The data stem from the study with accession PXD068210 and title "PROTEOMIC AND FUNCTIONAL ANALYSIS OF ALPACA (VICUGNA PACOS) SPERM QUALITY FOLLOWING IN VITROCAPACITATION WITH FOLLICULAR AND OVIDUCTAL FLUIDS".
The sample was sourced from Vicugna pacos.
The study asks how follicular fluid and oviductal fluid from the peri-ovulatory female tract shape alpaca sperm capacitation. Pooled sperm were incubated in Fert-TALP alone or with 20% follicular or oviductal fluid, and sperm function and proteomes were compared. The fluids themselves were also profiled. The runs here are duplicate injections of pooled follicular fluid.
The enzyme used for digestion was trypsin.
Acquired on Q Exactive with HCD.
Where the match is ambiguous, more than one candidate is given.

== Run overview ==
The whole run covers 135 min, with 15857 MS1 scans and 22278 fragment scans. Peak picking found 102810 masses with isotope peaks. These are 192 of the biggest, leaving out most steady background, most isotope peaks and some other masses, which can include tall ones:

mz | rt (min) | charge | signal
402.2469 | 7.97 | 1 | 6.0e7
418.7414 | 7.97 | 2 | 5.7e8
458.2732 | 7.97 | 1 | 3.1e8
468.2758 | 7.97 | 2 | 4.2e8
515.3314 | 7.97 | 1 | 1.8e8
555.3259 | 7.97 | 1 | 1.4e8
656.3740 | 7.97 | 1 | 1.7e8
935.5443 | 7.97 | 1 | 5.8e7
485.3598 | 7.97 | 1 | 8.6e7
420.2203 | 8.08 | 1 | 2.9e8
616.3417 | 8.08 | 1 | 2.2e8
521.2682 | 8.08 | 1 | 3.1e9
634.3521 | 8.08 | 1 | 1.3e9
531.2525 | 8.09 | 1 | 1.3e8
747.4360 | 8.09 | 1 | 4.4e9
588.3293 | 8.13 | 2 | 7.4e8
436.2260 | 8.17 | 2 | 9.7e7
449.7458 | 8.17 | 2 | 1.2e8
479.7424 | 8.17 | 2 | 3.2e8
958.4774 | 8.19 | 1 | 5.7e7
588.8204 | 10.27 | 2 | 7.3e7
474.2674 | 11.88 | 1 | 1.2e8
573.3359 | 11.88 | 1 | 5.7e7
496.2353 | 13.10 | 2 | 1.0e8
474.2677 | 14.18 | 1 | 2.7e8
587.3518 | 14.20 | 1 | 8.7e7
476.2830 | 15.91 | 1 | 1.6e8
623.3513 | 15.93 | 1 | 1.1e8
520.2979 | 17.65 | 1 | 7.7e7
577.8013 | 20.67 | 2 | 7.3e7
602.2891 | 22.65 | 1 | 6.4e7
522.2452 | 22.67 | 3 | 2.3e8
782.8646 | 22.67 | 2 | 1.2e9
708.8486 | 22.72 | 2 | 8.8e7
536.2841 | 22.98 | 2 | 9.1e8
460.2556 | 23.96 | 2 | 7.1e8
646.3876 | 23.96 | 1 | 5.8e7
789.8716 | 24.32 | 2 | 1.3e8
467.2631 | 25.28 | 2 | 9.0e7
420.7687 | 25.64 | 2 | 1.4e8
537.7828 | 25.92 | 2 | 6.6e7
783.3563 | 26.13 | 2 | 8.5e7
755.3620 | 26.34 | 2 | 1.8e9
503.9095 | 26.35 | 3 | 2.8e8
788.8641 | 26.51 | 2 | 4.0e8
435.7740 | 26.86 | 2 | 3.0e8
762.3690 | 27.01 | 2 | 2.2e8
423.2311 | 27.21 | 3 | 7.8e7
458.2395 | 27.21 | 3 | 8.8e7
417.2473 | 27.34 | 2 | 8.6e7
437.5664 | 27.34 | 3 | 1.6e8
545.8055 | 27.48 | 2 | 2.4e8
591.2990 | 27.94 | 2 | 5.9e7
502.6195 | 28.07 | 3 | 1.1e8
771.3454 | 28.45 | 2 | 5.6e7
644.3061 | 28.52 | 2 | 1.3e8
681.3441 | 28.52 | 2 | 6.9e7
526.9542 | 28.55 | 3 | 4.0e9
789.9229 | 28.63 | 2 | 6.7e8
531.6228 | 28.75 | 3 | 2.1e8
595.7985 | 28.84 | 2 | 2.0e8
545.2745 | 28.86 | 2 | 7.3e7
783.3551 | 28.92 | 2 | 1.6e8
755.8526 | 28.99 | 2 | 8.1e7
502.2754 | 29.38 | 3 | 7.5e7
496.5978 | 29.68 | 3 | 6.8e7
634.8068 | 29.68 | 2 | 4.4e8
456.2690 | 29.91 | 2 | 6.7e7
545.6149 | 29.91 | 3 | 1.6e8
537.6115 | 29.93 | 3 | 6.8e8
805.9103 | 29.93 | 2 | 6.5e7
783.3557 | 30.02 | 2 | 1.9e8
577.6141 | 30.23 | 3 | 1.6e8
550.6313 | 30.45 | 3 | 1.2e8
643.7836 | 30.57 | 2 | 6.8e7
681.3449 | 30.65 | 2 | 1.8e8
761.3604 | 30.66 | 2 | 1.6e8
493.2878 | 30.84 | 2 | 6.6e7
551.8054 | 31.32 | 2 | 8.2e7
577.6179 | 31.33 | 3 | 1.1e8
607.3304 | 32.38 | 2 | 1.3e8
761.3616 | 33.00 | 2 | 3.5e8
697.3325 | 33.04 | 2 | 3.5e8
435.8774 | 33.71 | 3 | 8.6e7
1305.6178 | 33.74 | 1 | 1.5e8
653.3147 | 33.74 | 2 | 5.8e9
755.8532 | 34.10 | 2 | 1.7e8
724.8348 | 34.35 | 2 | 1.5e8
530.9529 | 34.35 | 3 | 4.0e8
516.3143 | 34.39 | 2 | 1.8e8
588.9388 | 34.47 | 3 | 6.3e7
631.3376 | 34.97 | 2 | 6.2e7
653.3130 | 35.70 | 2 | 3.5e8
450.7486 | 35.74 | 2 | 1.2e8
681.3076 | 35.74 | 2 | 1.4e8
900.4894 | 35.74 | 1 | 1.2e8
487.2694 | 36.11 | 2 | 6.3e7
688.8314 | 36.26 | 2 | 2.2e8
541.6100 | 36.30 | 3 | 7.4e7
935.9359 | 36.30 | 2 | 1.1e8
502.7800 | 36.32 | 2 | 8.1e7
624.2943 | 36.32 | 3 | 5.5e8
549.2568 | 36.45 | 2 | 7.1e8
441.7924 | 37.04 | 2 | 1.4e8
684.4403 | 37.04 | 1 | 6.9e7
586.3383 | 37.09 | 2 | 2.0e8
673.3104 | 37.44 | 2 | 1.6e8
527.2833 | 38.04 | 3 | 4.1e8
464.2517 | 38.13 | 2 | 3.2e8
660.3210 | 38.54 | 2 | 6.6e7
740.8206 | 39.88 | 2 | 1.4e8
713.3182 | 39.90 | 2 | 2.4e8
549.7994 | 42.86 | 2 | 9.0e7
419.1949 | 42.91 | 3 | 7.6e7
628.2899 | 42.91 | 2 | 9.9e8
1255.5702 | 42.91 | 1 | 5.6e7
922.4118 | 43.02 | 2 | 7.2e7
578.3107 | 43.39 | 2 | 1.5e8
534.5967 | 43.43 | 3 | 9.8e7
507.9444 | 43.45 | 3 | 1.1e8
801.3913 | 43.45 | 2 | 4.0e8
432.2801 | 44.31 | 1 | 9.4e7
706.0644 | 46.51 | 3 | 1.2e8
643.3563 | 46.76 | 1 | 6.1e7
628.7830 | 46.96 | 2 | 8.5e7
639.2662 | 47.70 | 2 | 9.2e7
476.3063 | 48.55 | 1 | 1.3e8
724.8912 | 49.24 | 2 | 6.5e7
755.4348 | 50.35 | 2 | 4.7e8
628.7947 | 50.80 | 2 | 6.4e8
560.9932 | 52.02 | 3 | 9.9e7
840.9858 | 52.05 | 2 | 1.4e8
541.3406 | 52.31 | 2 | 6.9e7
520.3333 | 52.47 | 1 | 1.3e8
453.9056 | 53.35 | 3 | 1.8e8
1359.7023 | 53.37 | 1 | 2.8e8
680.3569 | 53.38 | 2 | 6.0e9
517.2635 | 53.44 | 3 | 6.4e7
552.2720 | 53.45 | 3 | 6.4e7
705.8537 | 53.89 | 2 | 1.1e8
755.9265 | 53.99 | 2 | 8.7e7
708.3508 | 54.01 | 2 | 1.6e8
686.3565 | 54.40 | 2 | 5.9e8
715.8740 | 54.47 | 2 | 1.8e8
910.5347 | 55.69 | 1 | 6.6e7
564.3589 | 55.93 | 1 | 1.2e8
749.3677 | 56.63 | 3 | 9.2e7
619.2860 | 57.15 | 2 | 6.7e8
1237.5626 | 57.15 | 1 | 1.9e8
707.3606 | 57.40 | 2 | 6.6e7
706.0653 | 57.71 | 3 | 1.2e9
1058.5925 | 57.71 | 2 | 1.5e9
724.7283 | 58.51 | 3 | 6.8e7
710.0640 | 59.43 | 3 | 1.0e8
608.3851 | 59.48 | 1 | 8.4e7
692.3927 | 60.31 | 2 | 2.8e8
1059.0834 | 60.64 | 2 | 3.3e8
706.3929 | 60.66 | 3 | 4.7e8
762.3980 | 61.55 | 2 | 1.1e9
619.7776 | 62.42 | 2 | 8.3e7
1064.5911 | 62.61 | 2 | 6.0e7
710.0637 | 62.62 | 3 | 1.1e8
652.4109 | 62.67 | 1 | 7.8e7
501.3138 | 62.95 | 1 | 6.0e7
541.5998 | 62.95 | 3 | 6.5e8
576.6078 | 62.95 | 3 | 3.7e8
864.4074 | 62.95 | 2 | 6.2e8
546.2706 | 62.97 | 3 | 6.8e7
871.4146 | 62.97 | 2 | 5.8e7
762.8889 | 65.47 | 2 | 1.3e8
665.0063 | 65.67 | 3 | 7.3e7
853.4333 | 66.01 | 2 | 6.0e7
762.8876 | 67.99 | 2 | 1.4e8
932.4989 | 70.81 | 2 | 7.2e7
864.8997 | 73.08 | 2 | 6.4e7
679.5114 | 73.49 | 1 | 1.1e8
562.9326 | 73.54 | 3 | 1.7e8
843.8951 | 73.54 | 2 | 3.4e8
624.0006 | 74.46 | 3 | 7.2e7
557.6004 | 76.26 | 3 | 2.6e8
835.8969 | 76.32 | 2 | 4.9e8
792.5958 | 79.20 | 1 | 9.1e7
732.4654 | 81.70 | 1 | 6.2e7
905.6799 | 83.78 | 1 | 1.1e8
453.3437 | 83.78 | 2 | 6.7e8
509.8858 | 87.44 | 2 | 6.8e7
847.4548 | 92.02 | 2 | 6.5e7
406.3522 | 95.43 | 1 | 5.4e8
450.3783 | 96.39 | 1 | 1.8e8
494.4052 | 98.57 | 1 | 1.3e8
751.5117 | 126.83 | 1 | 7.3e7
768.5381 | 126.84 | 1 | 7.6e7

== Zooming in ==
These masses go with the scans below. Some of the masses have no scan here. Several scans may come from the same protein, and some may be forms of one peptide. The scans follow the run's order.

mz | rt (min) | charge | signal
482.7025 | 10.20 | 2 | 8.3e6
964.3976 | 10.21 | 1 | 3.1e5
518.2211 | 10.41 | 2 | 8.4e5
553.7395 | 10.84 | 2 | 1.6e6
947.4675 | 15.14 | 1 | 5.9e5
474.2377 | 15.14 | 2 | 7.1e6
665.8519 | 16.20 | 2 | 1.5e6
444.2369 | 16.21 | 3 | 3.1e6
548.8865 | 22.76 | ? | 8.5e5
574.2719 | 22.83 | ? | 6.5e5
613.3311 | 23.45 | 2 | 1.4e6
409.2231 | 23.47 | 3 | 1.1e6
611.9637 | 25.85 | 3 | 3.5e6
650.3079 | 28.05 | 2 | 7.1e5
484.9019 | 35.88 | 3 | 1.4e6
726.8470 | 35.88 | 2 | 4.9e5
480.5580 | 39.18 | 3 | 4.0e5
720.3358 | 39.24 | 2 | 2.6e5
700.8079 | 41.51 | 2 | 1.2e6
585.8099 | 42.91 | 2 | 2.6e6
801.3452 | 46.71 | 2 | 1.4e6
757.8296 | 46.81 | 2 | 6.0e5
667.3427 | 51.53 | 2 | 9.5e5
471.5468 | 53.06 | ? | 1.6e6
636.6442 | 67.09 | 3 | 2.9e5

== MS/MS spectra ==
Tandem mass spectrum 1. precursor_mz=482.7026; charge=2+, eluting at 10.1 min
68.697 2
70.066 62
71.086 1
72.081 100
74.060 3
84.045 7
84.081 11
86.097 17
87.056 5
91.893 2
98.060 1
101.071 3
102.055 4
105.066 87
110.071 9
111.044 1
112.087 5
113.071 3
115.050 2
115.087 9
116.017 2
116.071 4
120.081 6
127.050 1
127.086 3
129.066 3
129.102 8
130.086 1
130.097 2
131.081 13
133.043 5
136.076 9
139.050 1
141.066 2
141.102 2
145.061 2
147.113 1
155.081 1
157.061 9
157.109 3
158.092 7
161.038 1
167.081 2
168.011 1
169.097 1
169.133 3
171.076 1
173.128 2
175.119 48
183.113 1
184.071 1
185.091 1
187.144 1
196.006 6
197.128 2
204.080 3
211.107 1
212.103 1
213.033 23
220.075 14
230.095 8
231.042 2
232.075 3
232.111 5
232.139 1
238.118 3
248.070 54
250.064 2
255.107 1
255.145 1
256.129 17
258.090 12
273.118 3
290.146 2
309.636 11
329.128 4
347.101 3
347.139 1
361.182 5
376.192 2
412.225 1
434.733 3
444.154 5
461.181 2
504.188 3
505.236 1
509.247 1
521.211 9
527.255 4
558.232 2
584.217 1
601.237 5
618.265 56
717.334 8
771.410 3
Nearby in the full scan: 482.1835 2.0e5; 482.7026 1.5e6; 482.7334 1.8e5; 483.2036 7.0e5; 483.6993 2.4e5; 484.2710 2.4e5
Possible identities:
- SC(cam)VPC(cam)ADR (very strong, 99%)
Explained peaks: immonium P = 70.066, immonium V = 72.081, immonium R-NH3 = 112.087, immonium C(cam) = 133.043, y1-H2O = 157.109, y1-NH3 = 158.092, VP-CO internal = 169.133, y1 = 175.119, VP internal = 197.128, C(cam)A-CO internal = 204.080, a2 = 220.075, PC(cam)-CO internal = 230.095, C(cam)A internal = 232.075, b2 = 248.070, PC(cam) internal = 258.090, y2-NH3 = 273.118, y2 = 290.146, y5++ = 309.636, b3-H2O = 329.128, C(cam)AD internal = 347.101, b3 = 347.139, y3 = 361.182, PC(cam)AD internal = 444.154, y4-NH3 = 504.188, y4 = 521.211, y5-NH3 = 601.237, y5 = 618.265, y6 = 717.334

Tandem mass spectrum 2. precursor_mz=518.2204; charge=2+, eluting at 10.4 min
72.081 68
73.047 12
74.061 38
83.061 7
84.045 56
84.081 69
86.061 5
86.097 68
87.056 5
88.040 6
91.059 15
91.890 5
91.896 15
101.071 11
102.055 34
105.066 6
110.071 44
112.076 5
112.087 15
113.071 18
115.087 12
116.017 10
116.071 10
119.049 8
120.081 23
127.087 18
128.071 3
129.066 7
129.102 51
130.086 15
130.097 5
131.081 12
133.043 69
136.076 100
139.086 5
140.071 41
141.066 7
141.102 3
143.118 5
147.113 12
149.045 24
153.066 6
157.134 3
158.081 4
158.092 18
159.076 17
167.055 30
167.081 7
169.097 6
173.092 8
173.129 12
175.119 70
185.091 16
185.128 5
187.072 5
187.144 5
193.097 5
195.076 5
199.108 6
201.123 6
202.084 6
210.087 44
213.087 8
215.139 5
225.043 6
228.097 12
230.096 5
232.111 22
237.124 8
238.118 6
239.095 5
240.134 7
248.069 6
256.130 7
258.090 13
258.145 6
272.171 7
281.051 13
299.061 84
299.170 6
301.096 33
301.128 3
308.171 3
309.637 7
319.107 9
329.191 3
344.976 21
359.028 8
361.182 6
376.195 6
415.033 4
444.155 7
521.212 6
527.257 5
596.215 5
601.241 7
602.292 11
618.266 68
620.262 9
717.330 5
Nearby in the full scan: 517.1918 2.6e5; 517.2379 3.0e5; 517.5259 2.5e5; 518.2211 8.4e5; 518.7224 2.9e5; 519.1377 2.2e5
Against scan 1, the neutral mass is about 71.04 Da heavier. Recurring here: that scan's y1, y3, y4, y5, y5++ and y6. Moved by the same mass: that scan's b2 to 319.107 (b3 here).
Possible identities:
- ASC(cam)VPC(cam)ADR (very strong, 99%)
Explained peaks: immonium V = 72.081, immonium D = 88.040, immonium R-NH3 = 112.087, a2 = 131.081, immonium C(cam) = 133.043, b2-H2O = 141.066, y1-NH3 = 158.092, b2 = 159.076, y1 = 175.119, b3-H2O = 301.096, y5++ = 309.637, b3 = 319.107, y3 = 361.182, y4 = 521.212, y5-NH3 = 601.241, y5 = 618.266, y6 = 717.330

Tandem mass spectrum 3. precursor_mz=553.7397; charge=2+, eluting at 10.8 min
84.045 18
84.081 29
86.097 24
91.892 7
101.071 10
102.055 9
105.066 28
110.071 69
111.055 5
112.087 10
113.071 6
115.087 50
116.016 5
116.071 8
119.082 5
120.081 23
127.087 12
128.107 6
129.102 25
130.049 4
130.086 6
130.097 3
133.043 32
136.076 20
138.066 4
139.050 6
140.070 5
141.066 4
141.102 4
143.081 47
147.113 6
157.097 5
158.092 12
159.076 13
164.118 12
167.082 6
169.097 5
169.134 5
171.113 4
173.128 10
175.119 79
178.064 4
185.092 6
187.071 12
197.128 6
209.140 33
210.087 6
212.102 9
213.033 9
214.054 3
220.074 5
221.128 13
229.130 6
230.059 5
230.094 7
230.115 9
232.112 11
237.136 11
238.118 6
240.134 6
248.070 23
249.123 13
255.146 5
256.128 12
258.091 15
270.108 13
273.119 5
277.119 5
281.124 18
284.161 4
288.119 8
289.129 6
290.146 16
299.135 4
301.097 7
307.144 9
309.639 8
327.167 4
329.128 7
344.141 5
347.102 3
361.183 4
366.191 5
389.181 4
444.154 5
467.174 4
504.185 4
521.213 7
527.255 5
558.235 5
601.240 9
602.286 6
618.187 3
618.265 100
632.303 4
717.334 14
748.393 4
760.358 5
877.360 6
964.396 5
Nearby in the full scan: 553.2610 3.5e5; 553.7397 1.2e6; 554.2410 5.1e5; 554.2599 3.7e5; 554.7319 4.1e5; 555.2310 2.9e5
Compared with scan 2, the neutral mass is about 71.04 Da heavier. Recurring here: scan 2's y1, y3, y4, y5, y5++ and y6. Shifted by that mass: scan 2's b2 to 230.115 (b3 here).
Possible identities:
- AASC(cam)VPC(cam)ADR (very strong, 99%)
Explained peaks: immonium R-NH3 = 112.087, a2 = 115.087, immonium C(cam) = 133.043, b2 = 143.081, y1-NH3 = 158.092, y1 = 175.119, b3-H2O = 212.102, b3 = 230.115, y2-NH3 = 273.119, y2 = 290.146, y5++ = 309.639, PC(cam)A internal = 329.128, C(cam)AD internal = 347.102, y3 = 361.183, PC(cam)AD internal = 444.154, y4-NH3 = 504.185, y4 = 521.213, y5-NH3 = 601.240, y5 = 618.265, y6 = 717.334, y7 = 877.360, y8 = 964.396

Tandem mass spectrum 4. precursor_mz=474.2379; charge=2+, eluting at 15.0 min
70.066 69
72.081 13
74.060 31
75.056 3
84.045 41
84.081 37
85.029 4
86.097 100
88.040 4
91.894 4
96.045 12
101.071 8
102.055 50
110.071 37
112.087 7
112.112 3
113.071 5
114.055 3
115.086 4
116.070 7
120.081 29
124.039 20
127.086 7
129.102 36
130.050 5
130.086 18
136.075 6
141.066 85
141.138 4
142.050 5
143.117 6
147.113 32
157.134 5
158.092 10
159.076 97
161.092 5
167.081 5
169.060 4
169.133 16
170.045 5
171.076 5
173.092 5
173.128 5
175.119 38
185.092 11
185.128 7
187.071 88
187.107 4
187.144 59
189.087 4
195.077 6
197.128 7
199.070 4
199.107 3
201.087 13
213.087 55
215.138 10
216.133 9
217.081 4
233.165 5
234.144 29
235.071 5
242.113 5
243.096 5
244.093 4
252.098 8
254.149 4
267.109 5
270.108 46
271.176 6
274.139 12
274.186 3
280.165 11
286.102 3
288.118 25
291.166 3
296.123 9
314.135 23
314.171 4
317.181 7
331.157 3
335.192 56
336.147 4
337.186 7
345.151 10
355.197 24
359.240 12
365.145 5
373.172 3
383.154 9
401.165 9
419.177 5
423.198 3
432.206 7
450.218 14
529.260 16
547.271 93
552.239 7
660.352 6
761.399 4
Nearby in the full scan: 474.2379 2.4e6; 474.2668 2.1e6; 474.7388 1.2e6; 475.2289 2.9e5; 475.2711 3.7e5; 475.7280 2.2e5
Possible identities:
- GETLPDTSK (very strong, 99%)
Explained peaks: immonium P = 70.066, immonium T = 74.060, immonium E-H2O = 84.045, immonium K-NH3 = 84.081, immonium L/I = 86.097, immonium D = 88.040, immonium E = 102.055, y1-H2O = 129.102, y1-NH3 = 130.086, y1 = 147.113, a2 = 159.076, TS-CO internal = 161.092, b2-H2O = 169.060, TS-H2O internal = 171.076, PD-CO internal = 185.092, b2 = 187.071, TL-CO internal = 187.144, TS internal = 189.087, TL-H2O internal = 197.128, DT-H2O internal = 199.070, PD internal = 213.087, TL internal = 215.138, y2-H2O = 216.133, DT internal = 217.081, y2 = 234.144, b3-H2O = 270.108, y5++ = 274.139, b3 = 288.118, PDT-H2O internal = 296.123, PDT internal = 314.135, y3-H2O = 317.181, y3 = 335.192, PDTS internal = 401.165, y4-H2O = 432.206, y4 = 450.218, y5-H2O = 529.260, y5 = 547.271, y6 = 660.352, y7 = 761.399

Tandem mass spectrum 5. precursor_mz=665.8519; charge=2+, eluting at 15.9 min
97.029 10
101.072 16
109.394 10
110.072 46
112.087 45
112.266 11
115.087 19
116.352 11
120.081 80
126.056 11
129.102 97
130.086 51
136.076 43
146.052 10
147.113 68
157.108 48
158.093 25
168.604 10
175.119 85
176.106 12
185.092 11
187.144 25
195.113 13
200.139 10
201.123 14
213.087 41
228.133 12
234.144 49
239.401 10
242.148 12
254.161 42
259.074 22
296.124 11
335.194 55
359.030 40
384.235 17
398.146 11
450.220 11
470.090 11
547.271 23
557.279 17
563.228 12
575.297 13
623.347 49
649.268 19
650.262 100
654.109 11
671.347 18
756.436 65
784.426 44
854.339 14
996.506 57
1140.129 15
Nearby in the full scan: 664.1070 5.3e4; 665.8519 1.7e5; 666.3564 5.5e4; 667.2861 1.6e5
Compared with scan 4, the neutral mass is about 383.23 Da heavier. Recurring here: scan 4's y1, y2, y3, y4 and y5. Moved by the same mass: that scan's b3 to 671.347 (b6 here).
Possible identities:
- NLRGETLPDTSK (very strong, 99%)
Explained peaks: immonium R-NH3 = 112.087, y1-H2O = 129.102, y1-NH3 = 130.086, y1 = 147.113, a2 = 200.139, b2 = 228.133, y2 = 234.144, y3 = 335.194, b3 = 384.235, y4 = 450.220, y5 = 547.271, b6 = 671.347, a7 = 756.436, b7 = 784.426, b9 = 996.506

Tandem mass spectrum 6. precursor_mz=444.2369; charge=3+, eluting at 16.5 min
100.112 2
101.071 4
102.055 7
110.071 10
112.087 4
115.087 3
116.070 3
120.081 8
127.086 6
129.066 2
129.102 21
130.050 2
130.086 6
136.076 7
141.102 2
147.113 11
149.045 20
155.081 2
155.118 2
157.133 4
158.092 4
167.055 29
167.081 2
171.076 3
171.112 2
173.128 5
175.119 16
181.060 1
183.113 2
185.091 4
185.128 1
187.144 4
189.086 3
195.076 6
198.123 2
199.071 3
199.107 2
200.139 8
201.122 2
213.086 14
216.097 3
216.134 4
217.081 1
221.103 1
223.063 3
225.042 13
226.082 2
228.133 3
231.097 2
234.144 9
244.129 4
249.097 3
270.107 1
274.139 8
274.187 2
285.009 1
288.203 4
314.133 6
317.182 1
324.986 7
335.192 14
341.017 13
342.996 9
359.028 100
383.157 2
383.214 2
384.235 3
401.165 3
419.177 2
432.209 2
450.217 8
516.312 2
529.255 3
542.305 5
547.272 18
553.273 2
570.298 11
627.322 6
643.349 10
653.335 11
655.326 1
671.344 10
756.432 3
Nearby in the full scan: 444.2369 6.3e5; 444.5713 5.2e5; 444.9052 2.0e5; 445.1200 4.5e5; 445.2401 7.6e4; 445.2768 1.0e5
The same neutral mass as scan 5, at another charge. Recurring here: that scan's b2, b3, b6, y1, y2, y3, y4 and y5.
Possible identities:
- NLRGETLPDTSK (very strong, 99%)
Explained peaks: immonium E = 102.055, immonium R-NH3 = 112.087, y1-H2O = 129.102, y1-NH3 = 130.086, y1 = 147.113, a2 = 200.139, y2-H2O = 216.134, b2 = 228.133, y2 = 234.144, y5++ = 274.139, PDT internal = 314.133, y3-H2O = 317.182, y3 = 335.192, b3 = 384.235, PDTS internal = 401.165, y4-H2O = 432.209, y4 = 450.217, y5-H2O = 529.255, a5 = 542.305, y5 = 547.272, b5-NH3 = 553.273, b5 = 570.298, a6 = 643.349, b6-H2O = 653.335, b6 = 671.344

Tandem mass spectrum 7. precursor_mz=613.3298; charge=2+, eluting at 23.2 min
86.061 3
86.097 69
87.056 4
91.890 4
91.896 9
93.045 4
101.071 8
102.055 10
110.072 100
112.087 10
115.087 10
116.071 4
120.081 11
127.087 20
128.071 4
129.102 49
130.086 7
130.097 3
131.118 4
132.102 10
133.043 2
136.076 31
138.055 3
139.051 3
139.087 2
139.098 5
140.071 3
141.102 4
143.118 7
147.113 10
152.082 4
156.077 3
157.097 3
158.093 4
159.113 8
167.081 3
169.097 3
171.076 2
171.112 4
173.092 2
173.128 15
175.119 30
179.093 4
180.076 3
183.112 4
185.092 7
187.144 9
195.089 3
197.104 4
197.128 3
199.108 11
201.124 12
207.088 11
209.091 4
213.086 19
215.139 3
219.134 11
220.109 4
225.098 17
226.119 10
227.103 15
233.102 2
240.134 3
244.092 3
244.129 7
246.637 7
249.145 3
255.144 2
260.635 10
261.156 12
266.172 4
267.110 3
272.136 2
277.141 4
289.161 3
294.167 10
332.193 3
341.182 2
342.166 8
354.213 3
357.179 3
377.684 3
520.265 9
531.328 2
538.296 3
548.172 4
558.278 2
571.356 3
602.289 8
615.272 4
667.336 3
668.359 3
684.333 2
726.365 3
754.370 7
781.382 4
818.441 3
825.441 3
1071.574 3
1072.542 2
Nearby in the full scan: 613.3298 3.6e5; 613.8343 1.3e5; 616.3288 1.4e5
Possible identities:
- HSTVLENLANK (very strong, 99%)
Explained peaks: immonium L/I = 86.097, immonium N = 87.056, immonium E = 102.055, immonium H = 110.072, y1-H2O = 129.102, y1-NH3 = 130.086, y1 = 147.113, a2 = 197.104, b2-H2O = 207.088, b2 = 225.098, y2-NH3 = 244.129, y2 = 261.156, y3 = 332.193, LEN internal = 357.179, b5 = 538.296, b6 = 667.336, b7 = 781.382, y10-NH3 = 1071.574

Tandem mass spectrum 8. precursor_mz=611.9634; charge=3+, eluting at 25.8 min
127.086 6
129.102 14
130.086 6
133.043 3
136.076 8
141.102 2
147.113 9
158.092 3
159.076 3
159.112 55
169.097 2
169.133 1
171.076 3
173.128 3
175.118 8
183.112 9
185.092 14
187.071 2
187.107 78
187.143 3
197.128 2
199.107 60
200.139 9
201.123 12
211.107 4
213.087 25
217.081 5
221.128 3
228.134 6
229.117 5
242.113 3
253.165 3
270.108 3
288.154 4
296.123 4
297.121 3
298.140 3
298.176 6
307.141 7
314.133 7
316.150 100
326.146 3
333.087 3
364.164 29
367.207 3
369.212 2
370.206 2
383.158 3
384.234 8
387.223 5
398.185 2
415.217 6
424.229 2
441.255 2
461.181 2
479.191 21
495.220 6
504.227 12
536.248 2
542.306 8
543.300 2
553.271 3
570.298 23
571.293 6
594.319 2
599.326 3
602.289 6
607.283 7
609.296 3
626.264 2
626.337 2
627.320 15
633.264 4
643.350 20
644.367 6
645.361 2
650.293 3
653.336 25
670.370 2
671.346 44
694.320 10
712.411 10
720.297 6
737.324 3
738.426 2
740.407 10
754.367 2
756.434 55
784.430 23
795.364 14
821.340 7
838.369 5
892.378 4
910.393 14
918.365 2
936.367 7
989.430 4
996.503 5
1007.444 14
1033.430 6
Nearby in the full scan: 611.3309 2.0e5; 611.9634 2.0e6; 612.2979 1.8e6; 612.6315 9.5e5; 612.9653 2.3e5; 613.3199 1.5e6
Possible identities: unidentified

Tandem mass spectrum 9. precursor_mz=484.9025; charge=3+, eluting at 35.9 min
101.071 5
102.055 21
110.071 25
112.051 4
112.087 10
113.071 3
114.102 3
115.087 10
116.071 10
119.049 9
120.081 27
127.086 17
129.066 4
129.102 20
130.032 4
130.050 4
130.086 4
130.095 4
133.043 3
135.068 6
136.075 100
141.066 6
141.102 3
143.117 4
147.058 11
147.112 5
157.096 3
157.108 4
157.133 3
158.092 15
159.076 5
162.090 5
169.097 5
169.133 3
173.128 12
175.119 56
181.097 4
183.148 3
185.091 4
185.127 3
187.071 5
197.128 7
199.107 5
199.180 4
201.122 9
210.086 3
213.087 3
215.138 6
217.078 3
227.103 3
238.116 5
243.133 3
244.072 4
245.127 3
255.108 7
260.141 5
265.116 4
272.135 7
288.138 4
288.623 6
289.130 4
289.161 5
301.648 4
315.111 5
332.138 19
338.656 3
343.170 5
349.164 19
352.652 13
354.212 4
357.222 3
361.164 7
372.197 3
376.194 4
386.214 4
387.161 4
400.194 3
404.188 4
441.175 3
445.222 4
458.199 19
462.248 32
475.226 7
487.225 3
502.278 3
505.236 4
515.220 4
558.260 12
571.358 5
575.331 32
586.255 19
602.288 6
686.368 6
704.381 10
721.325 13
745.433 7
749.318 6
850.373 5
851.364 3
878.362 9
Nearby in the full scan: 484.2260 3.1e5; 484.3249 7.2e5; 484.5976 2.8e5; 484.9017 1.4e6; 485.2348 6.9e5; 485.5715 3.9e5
Possible identities:
- ADRDQYELLC(pam)R (strong, 90%)
Explained peaks: immonium Q = 101.071, immonium E = 102.055, immonium R-NH3 = 112.087, immonium Y = 136.075, y1-H2O = 157.108, y1-NH3 = 158.092, a2 = 159.076, y1 = 175.119, b2 = 187.071, EL-CO internal = 215.138, EL internal = 243.133, LC(pam)-CO internal = 260.141, DR internal = 272.135, LC(pam) internal = 288.138, y2-NH3 = 332.138, b3 = 343.170, y2 = 349.164, DRD internal = 387.161, RDQ internal = 400.194, b4-NH3 = 441.175, y3-NH3 = 445.222, b4 = 458.199, y3 = 462.248, b8-H2O++ = 487.225, DRDQ internal = 515.220, a5 = 558.260, y4 = 575.331, b5 = 586.255, y5-H2O = 686.368, y5 = 704.381, a6 = 721.325, b6 = 749.318, a7 = 850.373, b7 = 878.362

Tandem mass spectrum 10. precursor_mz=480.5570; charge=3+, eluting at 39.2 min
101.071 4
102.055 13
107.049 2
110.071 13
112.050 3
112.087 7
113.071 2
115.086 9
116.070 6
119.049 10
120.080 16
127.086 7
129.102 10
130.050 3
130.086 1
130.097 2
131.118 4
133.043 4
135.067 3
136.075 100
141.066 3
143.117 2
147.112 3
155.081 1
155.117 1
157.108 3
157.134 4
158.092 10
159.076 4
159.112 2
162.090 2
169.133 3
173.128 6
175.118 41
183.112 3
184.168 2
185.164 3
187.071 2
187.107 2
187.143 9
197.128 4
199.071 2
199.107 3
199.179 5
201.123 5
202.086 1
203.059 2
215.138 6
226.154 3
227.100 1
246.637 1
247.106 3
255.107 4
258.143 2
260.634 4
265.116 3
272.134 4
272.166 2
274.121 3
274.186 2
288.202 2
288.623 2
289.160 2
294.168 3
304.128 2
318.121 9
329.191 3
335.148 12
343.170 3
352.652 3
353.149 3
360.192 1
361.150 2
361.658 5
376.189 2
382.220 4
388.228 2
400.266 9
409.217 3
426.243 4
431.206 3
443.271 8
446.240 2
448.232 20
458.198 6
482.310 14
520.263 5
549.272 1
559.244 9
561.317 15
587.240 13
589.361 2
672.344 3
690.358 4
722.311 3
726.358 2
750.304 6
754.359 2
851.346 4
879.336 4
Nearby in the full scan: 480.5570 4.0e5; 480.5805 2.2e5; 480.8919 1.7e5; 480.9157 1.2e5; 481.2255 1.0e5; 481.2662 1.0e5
Against scan 9, the neutral mass is about 13.04 Da lighter. Recurring here: that scan's b2, b3, b4 and y1.
Possible identities:
- ADRDQ(deam)YELLC(cam)R (very strong, 99%)
Explained peaks: immonium E = 102.055, immonium R-NH3 = 112.087, immonium C(cam) = 133.043, immonium Y = 136.075, y1-H2O = 157.108, y1-NH3 = 158.092, a2 = 159.076, y1 = 175.118, b2 = 187.071, DR internal = 272.134, LC(cam) internal = 274.121, y2-NH3 = 318.121, y2 = 335.148, b3 = 343.170, y3-NH3 = 431.206, y3 = 448.232, b4 = 458.198, a5 = 559.244, y4 = 561.317, b5 = 587.240, y5-H2O = 672.344, y5 = 690.358, a6 = 722.311, b6 = 750.304, a7 = 851.346, b7 = 879.336

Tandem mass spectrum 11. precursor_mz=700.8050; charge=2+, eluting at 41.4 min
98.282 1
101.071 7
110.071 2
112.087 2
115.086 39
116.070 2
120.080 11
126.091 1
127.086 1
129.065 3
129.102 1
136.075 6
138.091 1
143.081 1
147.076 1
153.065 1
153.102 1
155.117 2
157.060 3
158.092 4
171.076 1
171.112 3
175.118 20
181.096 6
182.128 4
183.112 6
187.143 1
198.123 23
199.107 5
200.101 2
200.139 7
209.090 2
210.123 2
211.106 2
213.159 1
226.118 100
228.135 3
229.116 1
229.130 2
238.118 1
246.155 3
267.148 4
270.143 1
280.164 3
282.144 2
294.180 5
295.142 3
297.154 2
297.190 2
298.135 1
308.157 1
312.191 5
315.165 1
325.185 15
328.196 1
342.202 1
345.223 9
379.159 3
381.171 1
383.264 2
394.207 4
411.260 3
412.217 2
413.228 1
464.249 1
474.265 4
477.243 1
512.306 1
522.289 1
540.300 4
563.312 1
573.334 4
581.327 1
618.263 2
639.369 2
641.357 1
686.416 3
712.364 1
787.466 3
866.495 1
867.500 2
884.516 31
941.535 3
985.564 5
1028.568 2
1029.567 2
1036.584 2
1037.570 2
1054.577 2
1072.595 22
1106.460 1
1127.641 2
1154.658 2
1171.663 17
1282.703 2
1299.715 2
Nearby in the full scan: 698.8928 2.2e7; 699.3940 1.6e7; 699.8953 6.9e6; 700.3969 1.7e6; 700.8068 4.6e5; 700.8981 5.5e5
Possible identities: not identified

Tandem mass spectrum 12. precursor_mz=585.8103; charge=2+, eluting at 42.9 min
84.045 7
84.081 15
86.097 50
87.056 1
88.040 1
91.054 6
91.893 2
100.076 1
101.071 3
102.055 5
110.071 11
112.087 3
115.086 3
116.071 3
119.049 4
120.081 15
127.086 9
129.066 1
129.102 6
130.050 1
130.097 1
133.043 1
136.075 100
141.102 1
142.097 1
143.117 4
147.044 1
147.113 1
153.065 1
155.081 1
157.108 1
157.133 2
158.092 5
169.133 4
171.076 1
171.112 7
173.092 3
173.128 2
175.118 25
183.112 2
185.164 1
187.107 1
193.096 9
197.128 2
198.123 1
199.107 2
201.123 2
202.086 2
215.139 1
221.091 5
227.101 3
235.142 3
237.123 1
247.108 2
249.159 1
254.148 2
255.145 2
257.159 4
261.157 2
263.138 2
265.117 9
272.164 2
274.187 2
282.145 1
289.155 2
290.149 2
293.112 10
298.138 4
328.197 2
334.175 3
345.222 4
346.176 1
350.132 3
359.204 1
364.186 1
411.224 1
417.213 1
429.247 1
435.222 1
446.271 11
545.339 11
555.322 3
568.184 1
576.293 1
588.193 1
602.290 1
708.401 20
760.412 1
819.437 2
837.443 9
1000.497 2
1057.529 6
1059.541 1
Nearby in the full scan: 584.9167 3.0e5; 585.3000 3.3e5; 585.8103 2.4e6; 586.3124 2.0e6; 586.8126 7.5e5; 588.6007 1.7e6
Possible identities:
- LGYEYVTAVR (very strong, 99%)
Explained peaks: immonium E-H2O = 84.045, immonium L/I = 86.097, immonium E = 102.055, immonium R-NH3 = 112.087, immonium Y = 136.075, a2 = 143.117, TA-H2O internal = 155.081, y1-H2O = 157.108, y1-NH3 = 158.092, b2 = 171.112, TA internal = 173.092, VT-CO internal = 173.128, y1 = 175.118, VT-H2O internal = 183.112, GY-CO internal = 193.096, VT internal = 201.123, GY internal = 221.091, YV-CO internal = 235.142, y2-NH3 = 257.159, YV internal = 263.138, YE-CO internal = 265.117, y2 = 274.187, YE internal = 293.112, y3-NH3 = 328.197, b3 = 334.175, y3 = 345.222, YVT-H2O internal = 346.176, GYE internal = 350.132, YVT internal = 364.186, y4-NH3 = 429.247, YVTA internal = 435.222, y4 = 446.271, y5 = 545.339, y6 = 708.401, y7-H2O = 819.437, y7 = 837.443, y8 = 1000.497, y9 = 1057.529

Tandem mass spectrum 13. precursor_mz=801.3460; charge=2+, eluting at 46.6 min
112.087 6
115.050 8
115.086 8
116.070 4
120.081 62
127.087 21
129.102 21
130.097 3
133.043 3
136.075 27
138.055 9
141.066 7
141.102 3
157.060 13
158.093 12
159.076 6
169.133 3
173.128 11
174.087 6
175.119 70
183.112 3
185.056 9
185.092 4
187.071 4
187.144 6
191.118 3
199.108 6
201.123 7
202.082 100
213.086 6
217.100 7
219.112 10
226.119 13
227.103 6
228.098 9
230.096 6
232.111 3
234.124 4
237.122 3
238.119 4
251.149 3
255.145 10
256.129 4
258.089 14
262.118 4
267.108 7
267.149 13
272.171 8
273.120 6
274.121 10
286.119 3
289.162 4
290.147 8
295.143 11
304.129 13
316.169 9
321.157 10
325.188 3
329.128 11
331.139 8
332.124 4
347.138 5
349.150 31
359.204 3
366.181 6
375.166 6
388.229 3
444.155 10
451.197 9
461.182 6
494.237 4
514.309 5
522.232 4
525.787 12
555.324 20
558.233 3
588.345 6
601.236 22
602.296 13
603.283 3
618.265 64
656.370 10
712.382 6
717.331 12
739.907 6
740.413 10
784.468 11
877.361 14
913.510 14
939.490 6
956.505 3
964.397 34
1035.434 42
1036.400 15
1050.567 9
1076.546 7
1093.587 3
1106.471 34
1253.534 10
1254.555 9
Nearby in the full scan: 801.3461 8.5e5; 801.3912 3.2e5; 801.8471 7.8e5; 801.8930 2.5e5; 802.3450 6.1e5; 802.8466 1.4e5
Relative to scan 3, this peptide measures about 495.21 Da heavier. Recurring here: that scan's y1, y2, y5, y6, y7 and y8.
Possible identities:
- SNFFAASC(cam)VPC(cam)ADR (very strong, 99%)
Explained peaks: immonium R-NH3 = 112.087, immonium F = 120.081, immonium C(cam) = 133.043, AS-H2O internal = 141.066, y1-NH3 = 158.093, AS internal = 159.076, a2 = 174.087, y1 = 175.119, b2-NH3 = 185.056, AD internal = 187.071, FA-CO internal = 191.118, b2 = 202.082, FA internal = 219.112, PC(cam)-CO internal = 230.096, NF-CO internal = 234.124, PC(cam) internal = 258.089, NF internal = 262.118, FF-CO internal = 267.149, y2-NH3 = 273.120, y2 = 290.147, FF internal = 295.143, a3 = 321.157, PC(cam)A internal = 329.128, b3-H2O = 331.139, b3-NH3 = 332.124, SC(cam)V internal = 347.138, b3 = 349.150, FFA internal = 366.181, PC(cam)AD internal = 444.155, y5-NH3 = 601.236, y5 = 618.265, y6 = 717.331, y7 = 877.361, y8 = 964.397, y9 = 1035.434, y10 = 1106.471, y11 = 1253.534

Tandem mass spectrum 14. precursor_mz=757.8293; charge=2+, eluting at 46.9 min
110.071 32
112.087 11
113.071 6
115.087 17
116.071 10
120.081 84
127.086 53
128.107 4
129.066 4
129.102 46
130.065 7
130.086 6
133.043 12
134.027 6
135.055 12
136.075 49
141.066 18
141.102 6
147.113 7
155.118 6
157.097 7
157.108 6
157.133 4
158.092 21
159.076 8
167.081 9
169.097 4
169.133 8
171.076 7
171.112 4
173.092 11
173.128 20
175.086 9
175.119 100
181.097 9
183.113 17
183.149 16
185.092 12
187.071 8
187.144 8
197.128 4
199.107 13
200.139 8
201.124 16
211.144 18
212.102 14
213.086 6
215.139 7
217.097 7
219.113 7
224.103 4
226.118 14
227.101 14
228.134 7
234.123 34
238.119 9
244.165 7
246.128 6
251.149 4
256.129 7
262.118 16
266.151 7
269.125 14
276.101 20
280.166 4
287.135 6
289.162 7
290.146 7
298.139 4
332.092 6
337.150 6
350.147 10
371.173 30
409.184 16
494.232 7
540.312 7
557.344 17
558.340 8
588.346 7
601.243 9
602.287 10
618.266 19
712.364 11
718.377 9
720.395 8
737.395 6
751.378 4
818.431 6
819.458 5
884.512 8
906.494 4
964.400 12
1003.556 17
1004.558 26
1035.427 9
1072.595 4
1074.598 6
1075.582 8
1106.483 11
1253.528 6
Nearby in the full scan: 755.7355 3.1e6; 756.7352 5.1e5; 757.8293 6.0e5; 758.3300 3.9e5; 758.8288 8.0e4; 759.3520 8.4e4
Relative to scan 13, this peptide measures about 87.03 Da lighter. The peaks in common include scan 13's y1, y2, y5, y8, y9, y10 and y11. Moved by the same mass: scan 13's b3 to 262.118 (b2 here).
Possible identities:
- NFFAASC(cam)VPC(cam)ADR (very strong, 99%)
Explained peaks: immonium R-NH3 = 112.087, immonium F = 120.081, immonium C(cam) = 133.043, y1-H2O = 157.108, y1-NH3 = 158.092, y1 = 175.119, a2 = 234.123, b2 = 262.118, y2 = 290.146, b3 = 409.184, y5-NH3 = 601.243, y5 = 618.266, y8 = 964.400, y9 = 1035.427, y10 = 1106.483, y11 = 1253.528

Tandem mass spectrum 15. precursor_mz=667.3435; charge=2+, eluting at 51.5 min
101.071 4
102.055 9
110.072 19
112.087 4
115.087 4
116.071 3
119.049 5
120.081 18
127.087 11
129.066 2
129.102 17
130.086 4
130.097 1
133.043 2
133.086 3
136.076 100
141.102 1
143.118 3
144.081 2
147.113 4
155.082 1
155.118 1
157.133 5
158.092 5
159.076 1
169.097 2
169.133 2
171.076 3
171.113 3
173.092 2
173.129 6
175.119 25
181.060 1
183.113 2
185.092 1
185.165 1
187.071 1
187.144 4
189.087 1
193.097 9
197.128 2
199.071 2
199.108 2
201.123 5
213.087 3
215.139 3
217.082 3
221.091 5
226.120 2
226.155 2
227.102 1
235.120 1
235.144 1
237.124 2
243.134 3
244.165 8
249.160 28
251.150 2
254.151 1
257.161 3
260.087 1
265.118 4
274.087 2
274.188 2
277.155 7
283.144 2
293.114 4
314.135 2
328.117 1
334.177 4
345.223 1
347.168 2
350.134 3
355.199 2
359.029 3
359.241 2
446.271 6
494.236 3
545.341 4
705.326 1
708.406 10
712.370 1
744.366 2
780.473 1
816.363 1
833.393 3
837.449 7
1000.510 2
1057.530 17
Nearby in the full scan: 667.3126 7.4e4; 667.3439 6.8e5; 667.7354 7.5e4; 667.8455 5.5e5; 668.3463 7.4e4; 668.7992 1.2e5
Compared with scan 12, the neutral mass is about 163.07 Da heavier. Shared peaks include that scan's y2, y3, y4, y5, y6, y7, y8 and y9. Shifted by that mass: scan 12's b2 to 334.177 (b3 here).
Possible identities:
- YLGYEYVTAVR (very strong, 99%)
Explained peaks: immonium E = 102.055, immonium R-NH3 = 112.087, immonium Y = 136.076, LG-CO internal = 143.118, TA-H2O internal = 155.082, y1-NH3 = 158.092, LG internal = 171.113, TA internal = 173.092, VT-CO internal = 173.129, y1 = 175.119, VT-H2O internal = 183.113, GY-CO internal = 193.097, VT internal = 201.123, GY internal = 221.091, a2 = 249.160, y2-NH3 = 257.161, YE-CO internal = 265.118, y2 = 274.188, b2 = 277.155, YE internal = 293.114, b3 = 334.177, y3 = 345.223, GYE internal = 350.134, y4 = 446.271, y5 = 545.341, y6 = 708.406, y7 = 837.449, y8 = 1000.510, y9 = 1057.530

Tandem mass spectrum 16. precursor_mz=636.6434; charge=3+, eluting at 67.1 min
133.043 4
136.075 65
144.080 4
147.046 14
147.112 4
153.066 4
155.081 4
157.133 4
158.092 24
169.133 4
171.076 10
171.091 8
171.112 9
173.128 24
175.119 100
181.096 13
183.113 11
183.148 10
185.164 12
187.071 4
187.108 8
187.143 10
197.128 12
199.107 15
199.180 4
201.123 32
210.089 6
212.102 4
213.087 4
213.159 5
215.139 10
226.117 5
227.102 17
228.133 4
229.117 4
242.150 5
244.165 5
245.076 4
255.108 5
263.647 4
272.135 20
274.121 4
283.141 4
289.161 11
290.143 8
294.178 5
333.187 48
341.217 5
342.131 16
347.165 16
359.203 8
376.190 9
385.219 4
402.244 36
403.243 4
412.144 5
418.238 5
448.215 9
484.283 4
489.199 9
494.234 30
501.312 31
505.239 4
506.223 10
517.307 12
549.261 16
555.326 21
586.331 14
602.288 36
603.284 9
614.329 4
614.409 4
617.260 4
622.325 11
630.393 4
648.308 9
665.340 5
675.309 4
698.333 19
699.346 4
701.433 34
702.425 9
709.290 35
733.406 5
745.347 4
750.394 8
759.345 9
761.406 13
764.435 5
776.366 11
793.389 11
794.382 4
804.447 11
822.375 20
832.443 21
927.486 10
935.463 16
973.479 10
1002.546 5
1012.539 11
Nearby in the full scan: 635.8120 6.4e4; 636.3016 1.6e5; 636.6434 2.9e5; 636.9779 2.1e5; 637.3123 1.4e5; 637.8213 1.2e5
Possible identities:
- DLKPEN(deam)FQLLC(cam)TDGTR (strong, 95%)
Explained peaks: immonium C(cam) = 133.043, y1-NH3 = 158.092, y1 = 175.119, a2 = 201.123, b2 = 229.117, y3 = 333.187, PEN(deam) internal = 342.131, y4 = 448.215, PEN(deam)F internal = 489.199, y5 = 549.261, b6 = 698.333, y6 = 709.290, y7 = 822.375, y8 = 935.463

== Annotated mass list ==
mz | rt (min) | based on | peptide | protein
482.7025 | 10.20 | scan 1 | SC(cam)VPC(cam)ADR | Serotransferrin (A0ABM5CQ71)
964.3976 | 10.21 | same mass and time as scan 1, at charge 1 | SC(cam)VPC(cam)ADR | Serotransferrin (A0ABM5CQ71)
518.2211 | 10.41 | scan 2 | ASC(cam)VPC(cam)ADR | Serotransferrin (A0ABM5CQ71)
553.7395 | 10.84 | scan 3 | AASC(cam)VPC(cam)ADR | Serotransferrin (A0ABM5CQ71)
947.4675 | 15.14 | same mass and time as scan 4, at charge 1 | GETLPDTSK | Serotransferrin (A0ABM5CQ71)
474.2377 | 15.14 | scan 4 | GETLPDTSK | Serotransferrin (A0ABM5CQ71)
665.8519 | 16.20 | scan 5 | NLRGETLPDTSK | Serotransferrin (A0ABM5CQ71)
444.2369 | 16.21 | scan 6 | NLRGETLPDTSK | Serotransferrin (A0ABM5CQ71)
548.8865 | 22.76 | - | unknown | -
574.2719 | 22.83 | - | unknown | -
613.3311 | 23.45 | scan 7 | HSTVLENLANK | Serotransferrin (A0ABM5CQ71)
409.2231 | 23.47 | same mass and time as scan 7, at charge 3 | HSTVLENLANK | Serotransferrin (A0ABM5CQ71)
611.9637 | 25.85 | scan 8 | unknown | -
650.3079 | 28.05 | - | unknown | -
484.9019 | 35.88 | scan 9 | ADRDQYELLC(pam)R | Serotransferrin (A0ABM5CQ71)
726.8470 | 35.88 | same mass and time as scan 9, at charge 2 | ADRDQYELLC(pam)R | Serotransferrin (A0ABM5CQ71)
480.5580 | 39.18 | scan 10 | ADRDQ(deam)YELLC(cam)R | Serotransferrin (A0ABM5CQ71)
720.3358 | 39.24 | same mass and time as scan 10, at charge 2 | ADRDQ(deam)YELLC(cam)R | Serotransferrin (A0ABM5CQ71)
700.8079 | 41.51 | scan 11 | unknown | -
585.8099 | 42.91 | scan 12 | LGYEYVTAVR | Serotransferrin (A0ABM5CQ71)
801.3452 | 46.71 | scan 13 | SNFFAASC(cam)VPC(cam)ADR | Serotransferrin (A0ABM5CQ71)
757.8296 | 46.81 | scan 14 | NFFAASC(cam)VPC(cam)ADR | Serotransferrin (A0ABM5CQ71)
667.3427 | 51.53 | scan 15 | YLGYEYVTAVR | Serotransferrin (A0ABM5CQ71)
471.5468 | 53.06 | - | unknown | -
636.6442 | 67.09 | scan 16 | DLKPEN(deam)FQLLC(cam)TDGTR | Serotransferrin (A0ABM5CQ71)

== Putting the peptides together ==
- Scans 1, 2, 3, 4, 5, 6, 7, 9, 10, 12, 13, 14, 15 and 16: 12 peptides of Serotransferrin (LOC102544452, A0ABM5CQ71). These scans cover residues 169-182, 230-251, 337-359 and 581-596 of its 707 residues.